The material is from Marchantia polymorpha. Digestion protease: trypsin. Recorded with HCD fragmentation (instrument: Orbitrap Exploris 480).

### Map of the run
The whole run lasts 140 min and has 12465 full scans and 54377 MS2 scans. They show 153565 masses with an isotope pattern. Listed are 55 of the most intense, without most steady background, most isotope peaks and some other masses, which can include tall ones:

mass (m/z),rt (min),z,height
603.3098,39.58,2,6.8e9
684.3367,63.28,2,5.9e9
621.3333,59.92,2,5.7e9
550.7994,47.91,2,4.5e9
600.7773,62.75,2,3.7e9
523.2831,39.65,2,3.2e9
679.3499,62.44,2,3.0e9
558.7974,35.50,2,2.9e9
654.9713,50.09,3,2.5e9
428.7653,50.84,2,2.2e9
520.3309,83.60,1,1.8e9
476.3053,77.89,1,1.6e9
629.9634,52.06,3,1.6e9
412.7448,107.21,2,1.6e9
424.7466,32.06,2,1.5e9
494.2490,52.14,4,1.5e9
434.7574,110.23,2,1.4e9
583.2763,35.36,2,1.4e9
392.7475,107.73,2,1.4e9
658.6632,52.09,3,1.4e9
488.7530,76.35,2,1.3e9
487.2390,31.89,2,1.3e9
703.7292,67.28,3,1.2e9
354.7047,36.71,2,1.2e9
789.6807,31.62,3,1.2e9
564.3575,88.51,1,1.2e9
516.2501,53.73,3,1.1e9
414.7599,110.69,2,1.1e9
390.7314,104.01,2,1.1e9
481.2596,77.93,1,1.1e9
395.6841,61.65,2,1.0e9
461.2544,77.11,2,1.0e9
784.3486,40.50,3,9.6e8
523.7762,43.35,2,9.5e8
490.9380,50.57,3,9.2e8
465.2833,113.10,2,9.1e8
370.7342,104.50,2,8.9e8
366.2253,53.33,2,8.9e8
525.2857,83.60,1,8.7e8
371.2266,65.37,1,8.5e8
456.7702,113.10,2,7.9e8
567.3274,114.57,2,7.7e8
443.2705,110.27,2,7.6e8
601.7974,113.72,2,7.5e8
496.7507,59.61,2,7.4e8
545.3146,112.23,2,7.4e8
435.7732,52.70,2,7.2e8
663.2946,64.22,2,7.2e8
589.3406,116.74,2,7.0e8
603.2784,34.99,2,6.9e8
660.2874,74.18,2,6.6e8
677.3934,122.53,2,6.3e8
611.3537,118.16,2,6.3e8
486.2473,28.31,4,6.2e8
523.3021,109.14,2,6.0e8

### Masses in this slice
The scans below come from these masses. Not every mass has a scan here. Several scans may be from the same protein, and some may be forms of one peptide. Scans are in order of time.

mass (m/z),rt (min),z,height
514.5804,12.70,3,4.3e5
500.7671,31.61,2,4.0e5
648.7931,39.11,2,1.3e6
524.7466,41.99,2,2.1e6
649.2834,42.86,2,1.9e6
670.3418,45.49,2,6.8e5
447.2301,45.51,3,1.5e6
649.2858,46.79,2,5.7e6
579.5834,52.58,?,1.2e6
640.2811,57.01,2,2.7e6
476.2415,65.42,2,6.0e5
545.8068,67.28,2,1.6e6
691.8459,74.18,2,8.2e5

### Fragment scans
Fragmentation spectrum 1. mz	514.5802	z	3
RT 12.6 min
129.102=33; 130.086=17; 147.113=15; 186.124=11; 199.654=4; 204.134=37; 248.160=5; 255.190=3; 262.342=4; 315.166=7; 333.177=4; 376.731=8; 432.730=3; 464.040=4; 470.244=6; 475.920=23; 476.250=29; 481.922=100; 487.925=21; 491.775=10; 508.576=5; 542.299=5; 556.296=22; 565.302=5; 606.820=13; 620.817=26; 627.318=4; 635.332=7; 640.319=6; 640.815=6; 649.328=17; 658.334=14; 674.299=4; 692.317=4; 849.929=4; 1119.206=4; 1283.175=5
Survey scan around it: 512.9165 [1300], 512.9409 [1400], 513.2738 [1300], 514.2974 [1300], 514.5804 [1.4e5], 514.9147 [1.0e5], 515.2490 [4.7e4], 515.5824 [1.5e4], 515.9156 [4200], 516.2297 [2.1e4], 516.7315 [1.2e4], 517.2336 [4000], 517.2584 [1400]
Rank 1: unassigned

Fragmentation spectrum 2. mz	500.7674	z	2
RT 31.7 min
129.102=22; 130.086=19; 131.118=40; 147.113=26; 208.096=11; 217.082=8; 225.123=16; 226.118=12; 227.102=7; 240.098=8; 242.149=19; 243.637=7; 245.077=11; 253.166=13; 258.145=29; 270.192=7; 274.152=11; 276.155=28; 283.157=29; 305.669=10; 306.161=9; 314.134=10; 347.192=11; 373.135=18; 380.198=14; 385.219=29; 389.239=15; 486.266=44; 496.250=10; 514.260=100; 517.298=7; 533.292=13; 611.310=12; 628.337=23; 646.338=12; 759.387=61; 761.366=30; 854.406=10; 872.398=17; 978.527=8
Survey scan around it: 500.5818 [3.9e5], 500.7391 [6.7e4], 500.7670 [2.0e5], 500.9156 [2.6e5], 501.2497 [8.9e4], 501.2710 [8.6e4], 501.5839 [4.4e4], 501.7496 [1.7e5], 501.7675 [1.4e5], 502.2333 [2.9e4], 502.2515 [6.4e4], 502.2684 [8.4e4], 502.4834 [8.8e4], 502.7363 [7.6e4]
Rank 1: LQPESVAEK - almost certain
Peaks accounted for:
mz,ion
147.113,y1 +K
276.155,y2 +E
347.192,y3 +A
533.292,y5 +SV
759.387,y7 +PE
380.198,y7(2+)
242.149,b2 +LQ
129.102,y1-18
130.086,y1-17
258.145,y2-18
225.123,b2-17
314.134,internal PES
Probably mixed in: LRDEPQDEQIEK (3+), giving b2 270.192, b3 385.219, y3 389.239, b4 514.260, y4 517.298, b5 611.310, y5 646.338, y6 761.366

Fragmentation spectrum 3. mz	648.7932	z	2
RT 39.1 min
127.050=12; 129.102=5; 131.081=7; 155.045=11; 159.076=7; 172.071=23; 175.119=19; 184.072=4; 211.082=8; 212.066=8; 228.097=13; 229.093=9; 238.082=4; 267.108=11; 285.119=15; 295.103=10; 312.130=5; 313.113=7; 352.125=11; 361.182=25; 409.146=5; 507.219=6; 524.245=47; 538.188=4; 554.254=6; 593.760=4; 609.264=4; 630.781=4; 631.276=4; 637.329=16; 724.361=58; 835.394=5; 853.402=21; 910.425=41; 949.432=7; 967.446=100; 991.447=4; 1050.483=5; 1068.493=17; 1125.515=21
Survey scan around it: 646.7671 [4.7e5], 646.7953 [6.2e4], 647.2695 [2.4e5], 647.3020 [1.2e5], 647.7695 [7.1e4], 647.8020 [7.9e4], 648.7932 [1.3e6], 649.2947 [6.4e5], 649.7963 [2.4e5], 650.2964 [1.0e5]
Rank 1: GNGTGGESIYGER - almost certain
Peaks accounted for:
mz,ion
175.119,y1 +R
361.182,y3 +GE
524.245,y4 +Y
637.329,y5 +I
724.361,y6 +S
853.402,y7 +E
910.425,y8 +G
967.446,y9 +G
1068.493,y10 +T
1125.515,y11 +G
172.071,b2 +GN
229.093,b3 +G
507.219,y4-17
835.394,y7-18
949.432,y9-18
1050.483,y10-18
554.254,y11-18(2+)
155.045,b2-17
211.082,b3-18
212.066,b3-17
312.130,b4-18
313.113,b4-17
131.081,internal GT-28
159.076,internal GT

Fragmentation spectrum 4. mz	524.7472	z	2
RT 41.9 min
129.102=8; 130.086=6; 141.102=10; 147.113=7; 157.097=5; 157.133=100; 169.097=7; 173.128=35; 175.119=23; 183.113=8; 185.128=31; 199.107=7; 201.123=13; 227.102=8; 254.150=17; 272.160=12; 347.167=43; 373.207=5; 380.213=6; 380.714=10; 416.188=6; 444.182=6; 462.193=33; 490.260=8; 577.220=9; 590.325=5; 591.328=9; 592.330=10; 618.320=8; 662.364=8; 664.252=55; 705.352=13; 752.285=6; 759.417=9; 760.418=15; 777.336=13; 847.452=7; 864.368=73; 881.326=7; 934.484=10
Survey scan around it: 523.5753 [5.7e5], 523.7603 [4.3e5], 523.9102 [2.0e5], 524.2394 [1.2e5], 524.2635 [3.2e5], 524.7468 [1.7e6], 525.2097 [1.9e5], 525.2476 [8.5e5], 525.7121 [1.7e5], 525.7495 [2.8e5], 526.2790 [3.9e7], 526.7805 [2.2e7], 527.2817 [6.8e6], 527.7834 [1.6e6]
Rank 1: AISISDN[+0.9840]GDR - almost certain
Peaks accounted for:
mz,ion
175.119,y1 +R
347.167,y3 +GD
462.193,y4 +N[+0.9840]
577.220,y5 +D
664.252,y6 +S
777.336,y7 +I
864.368,y8 +S
185.128,b2 +AI
272.160,b3 +S
444.182,y4-18
254.150,b3-18
157.133,a2
173.128,internal IS-28
183.113,internal IS-18
201.123,internal IS

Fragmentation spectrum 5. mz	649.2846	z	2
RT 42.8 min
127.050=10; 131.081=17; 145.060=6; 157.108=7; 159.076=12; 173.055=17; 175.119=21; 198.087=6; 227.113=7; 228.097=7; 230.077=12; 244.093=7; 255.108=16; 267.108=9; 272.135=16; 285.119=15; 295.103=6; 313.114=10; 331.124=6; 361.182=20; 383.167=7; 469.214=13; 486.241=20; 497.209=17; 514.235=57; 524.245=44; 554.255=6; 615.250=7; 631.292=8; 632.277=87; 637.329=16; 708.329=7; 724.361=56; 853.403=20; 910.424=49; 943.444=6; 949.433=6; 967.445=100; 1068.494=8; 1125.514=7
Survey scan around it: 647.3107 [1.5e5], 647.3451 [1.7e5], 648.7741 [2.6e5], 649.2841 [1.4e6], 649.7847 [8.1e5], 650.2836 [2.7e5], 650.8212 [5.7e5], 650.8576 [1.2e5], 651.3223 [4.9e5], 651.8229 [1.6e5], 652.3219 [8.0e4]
Compared with scan 3, the neutral mass is about 0.98 Da heavier. Shared peaks include scan 3's y4, y5, y6, y7, y8, y9, y10 and y11. Shifted by that mass: scan 3's b2 to 173.055, b3 to 230.077.
Rank 1: GN[+0.9840]GTGGESIYGER - almost certain
Peaks accounted for:
mz,ion
175.119,y1 +R
361.182,y3 +GE
524.245,y4 +Y
637.329,y5 +I
724.361,y6 +S
853.403,y7 +E
910.424,y8 +G
967.445,y9 +G
1068.494,y10 +T
1125.514,y11 +G
173.055,b2 +GN[+0.9840]
230.077,b3 +G
331.124,b4 +T
157.108,y1-18
949.433,y9-18
554.255,y11-18(2+)
313.114,b4-18
145.060,a2
131.081,internal GT-28
159.076,internal GT
244.093,internal GGE

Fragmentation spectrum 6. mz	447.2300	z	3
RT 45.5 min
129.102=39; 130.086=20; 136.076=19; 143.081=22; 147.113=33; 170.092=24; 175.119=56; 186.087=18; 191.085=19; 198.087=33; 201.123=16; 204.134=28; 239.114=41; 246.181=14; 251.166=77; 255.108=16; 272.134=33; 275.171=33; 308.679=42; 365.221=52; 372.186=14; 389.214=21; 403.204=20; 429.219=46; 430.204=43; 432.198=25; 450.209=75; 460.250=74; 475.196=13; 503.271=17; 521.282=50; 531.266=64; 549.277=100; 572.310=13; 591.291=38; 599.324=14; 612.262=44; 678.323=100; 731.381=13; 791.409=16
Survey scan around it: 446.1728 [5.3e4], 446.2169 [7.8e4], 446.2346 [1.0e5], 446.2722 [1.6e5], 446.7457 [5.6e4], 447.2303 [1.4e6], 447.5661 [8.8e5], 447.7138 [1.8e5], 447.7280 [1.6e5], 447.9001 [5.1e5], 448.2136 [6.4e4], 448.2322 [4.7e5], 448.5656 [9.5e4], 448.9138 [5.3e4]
Rank 1: HTGPGVLSMANAGK - almost certain
Peaks accounted for:
mz,ion
147.113,y1 +K
204.134,y2 +G
275.171,y3 +A
389.214,y4 +N
460.250,y5 +A
591.291,y6 +M
678.323,y7 +S
791.409,y8 +L
239.114,b2 +HT
450.209,b5 +GPG
549.277,b6 +V
129.102,y1-18
130.086,y1-17
372.186,y4-17
432.198,b5-18
531.266,b6-18
731.381,b8-18
521.282,a6
186.087,internal AN
201.123,internal LS
403.204,internal LSMA

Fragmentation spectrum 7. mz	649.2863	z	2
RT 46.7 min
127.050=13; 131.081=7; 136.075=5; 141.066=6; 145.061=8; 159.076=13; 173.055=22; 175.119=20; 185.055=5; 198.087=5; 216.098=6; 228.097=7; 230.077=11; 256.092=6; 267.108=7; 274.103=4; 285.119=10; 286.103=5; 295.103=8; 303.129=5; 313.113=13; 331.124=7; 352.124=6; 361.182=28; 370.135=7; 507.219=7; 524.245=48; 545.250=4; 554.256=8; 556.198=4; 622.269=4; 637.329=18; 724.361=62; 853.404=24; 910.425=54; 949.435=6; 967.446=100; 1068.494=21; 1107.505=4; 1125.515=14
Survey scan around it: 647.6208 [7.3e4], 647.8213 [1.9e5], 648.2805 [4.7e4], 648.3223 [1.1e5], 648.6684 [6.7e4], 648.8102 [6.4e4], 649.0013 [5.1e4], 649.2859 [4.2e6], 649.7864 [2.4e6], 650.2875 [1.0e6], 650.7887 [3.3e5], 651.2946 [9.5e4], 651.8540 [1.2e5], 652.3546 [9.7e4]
Same precursor as scan 5, but 4 min later. Shared peaks include scan 5's y4, y5, y6, y7, y8, y9, y10 and y11.
Rank 1: GN[+0.9840]GTGGESIYGER - highly likely
Peaks accounted for:
mz,ion
175.119,y1 +R
361.182,y3 +GE
524.245,y4 +Y
637.329,y5 +I
724.361,y6 +S
853.404,y7 +E
910.425,y8 +G
967.446,y9 +G
1068.494,y10 +T
1125.515,y11 +G
173.055,b2 +GN[+0.9840]
230.077,b3 +G
331.124,b4 +T
507.219,y4-17
949.435,y9-18
1107.505,y11-18
554.256,y11-18(2+)
313.113,b4-18
370.135,b5-18
556.198,b7-18
145.061,a2
303.129,a4
131.081,internal GT-28
141.066,internal GT-18
159.076,internal GT
198.087,internal GTG-18
216.098,internal GTG
256.092,internal N[+0.9840]GT-18
274.103,internal N[+0.9840]GT
136.075,imm Y

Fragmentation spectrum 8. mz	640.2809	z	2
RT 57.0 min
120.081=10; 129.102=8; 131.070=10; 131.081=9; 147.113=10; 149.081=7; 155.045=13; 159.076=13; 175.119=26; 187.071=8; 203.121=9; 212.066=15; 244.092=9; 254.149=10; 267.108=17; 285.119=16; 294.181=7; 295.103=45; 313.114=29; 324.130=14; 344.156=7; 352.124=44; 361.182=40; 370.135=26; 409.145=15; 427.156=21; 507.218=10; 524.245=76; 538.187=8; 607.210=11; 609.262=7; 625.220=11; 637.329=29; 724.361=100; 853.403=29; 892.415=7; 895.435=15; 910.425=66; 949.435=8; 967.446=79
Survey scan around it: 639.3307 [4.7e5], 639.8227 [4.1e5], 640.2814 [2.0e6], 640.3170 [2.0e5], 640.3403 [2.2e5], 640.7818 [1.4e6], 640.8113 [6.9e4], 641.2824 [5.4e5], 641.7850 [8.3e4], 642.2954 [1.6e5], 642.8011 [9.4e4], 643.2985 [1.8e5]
Compared with scan 3, this peptide measures about 17.02 Da lighter. Recurring here: that scan's y1, y3, y4, y5, y6, y7, y8 and y9. Shifted by that mass: that scan's b2 to 155.045, b3 to 212.066.
Rank 1: GN[-17.0265]GTGGESIYGER - more likely than not
Peaks accounted for:
mz,ion
175.119,y1 +R
361.182,y3 +GE
524.245,y4 +Y
637.329,y5 +I
724.361,y6 +S
853.403,y7 +E
910.425,y8 +G
967.446,y9 +G
155.045,b2 +GN[-17.0265]
212.066,b3 +G
313.114,b4 +T
370.135,b5 +G
427.156,b6 +G
344.156,y3-17
507.218,y4-17
892.415,y8-18
949.435,y9-18
295.103,b4-18
352.124,b5-18
409.145,b6-18
538.187,b7-18
625.220,b8-18
285.119,a4
131.081,internal GT-28
159.076,internal GT
187.071,internal GE
244.092,internal GGE

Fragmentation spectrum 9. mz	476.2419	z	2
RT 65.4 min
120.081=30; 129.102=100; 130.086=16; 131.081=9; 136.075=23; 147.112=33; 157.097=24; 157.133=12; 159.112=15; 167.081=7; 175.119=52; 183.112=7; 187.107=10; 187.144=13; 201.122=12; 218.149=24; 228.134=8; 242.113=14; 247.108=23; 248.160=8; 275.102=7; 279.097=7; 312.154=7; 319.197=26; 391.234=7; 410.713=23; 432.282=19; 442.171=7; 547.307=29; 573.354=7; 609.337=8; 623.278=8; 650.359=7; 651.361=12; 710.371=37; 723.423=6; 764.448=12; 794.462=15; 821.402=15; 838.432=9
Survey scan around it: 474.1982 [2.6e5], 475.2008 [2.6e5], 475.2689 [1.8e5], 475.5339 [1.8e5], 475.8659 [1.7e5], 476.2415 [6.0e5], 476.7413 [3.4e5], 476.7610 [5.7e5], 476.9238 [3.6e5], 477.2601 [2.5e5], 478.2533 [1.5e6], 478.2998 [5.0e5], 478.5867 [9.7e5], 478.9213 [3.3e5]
Rank 1: [+42.0106]-AQYDLTAK - almost certain
Peaks accounted for:
mz,ion
147.112,y1 +K
218.149,y2 +A
319.197,y3 +T
432.282,y4 +L
547.307,y5 +D
710.371,y6 +Y
838.432,y7 +Q
242.113,b2 +[+42.0106]-AQ
129.102,y1-18
130.086,y1-17
201.122,y2-17
821.402,y7-17
410.713,y7-18(2+)
136.075,imm Y

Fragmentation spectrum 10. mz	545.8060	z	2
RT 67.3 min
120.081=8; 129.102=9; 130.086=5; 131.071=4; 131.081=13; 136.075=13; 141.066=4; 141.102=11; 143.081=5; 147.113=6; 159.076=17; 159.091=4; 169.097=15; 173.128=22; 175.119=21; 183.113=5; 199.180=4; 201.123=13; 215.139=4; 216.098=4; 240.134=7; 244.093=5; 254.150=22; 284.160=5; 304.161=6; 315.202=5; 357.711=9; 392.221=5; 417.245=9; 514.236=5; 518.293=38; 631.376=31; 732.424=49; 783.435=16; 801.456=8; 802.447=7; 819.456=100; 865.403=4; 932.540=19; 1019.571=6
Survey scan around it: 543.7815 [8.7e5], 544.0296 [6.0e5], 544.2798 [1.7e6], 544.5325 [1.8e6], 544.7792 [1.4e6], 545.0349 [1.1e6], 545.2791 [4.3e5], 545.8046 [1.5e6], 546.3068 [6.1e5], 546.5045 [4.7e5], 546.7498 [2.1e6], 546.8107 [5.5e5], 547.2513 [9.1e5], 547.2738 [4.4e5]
Rank 1: ASLSTLTLER - almost certain
Peaks accounted for:
mz,ion
175.119,y1 +R
304.161,y2 +E
417.245,y3 +L
518.293,y4 +T
631.376,y5 +L
732.424,y6 +T
819.456,y7 +S
932.540,y8 +L
1019.571,y9 +S
159.076,b2 +AS
357.711,y6-18(2+)
141.066,b2-18
254.150,b3-18
131.081,a2
173.128,internal SL-28
183.113,internal SL-18
201.123,internal SL
215.139,internal TL

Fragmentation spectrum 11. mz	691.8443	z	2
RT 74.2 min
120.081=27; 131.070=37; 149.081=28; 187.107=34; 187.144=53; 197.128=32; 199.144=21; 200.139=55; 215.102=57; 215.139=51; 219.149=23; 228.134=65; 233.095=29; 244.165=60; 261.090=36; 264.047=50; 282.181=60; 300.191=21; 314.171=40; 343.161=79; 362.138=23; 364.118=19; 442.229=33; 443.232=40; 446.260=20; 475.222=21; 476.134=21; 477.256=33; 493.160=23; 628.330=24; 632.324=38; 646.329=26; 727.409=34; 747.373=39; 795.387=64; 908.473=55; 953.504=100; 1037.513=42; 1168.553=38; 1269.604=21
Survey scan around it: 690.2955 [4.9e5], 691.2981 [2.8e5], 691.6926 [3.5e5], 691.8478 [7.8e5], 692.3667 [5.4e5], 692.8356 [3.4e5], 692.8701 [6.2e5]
Rank 1: ITMELYADTTPK - almost certain
Peaks accounted for:
mz,ion
244.165,y2 +PK
446.260,y4 +TT
632.324,y6 +AD
795.387,y7 +Y
908.473,y8 +L
1037.513,y9 +E
1168.553,y10 +M
1269.604,y11 +T
215.139,b2 +IT
475.222,b4 +ME
197.128,b2-18
187.144,a2
362.138,internal TME

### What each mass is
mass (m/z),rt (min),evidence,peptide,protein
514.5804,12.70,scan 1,unknown,-
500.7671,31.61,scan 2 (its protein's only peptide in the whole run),LQPESVAEK,HotDog ACOT-type domain-containing protein (A0AAF6B7F6) (rests on one peptide)
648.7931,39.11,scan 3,GNGTGGESIYGER,Peptidyl-prolyl cis-trans isomerase (A0A176VHH1)
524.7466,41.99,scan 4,AISISDN[+0.9840]GDR,MSP domain-containing protein (A0A176WLE5)
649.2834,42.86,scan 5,GN[+0.9840]GTGGESIYGER,Peptidyl-prolyl cis-trans isomerase (A0A176VHH1)
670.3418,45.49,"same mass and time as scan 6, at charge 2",HTGPGVLSMANAGK,Peptidyl-prolyl cis-trans isomerase (A0A176VHH1)
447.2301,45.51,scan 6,HTGPGVLSMANAGK,Peptidyl-prolyl cis-trans isomerase (A0A176VHH1)
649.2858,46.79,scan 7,GN[+0.9840]GTGGESIYGER,Peptidyl-prolyl cis-trans isomerase (A0A176VHH1)
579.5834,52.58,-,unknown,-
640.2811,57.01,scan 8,GN[-17.0265]GTGGESIYGER (uncertain),"Peptidyl-prolyl cis-trans isomerase (A0A176VHH1), if the peptide is right"
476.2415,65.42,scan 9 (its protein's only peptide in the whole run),[+42.0106]-AQYDLTAK,Eukaryotic translation initiation factor 3 subunit E (A0A176VI58) (rests on one peptide)
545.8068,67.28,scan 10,ASLSTLTLER,MSP domain-containing protein (A0A176WLE5)
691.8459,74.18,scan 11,ITMELYADTTPK,Peptidyl-prolyl cis-trans isomerase (A0A176VHH1)

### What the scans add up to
- Scans 3, 5, 6, 7 and 11: 3 peptides of Peptidyl-prolyl cis-trans isomerase (AXG93_3932s1030, A0A176VHH1). These scans cover residues 23-34, 80-92 and 102-115 of its 175 residues. Scan 8 may belong here too.
- Scans 4 and 10: 2 peptides of MSP domain-containing protein (AXG93_3005s1240, A0A176WLE5). These scans cover residues 148-157 and 181-190 of its 253 residues.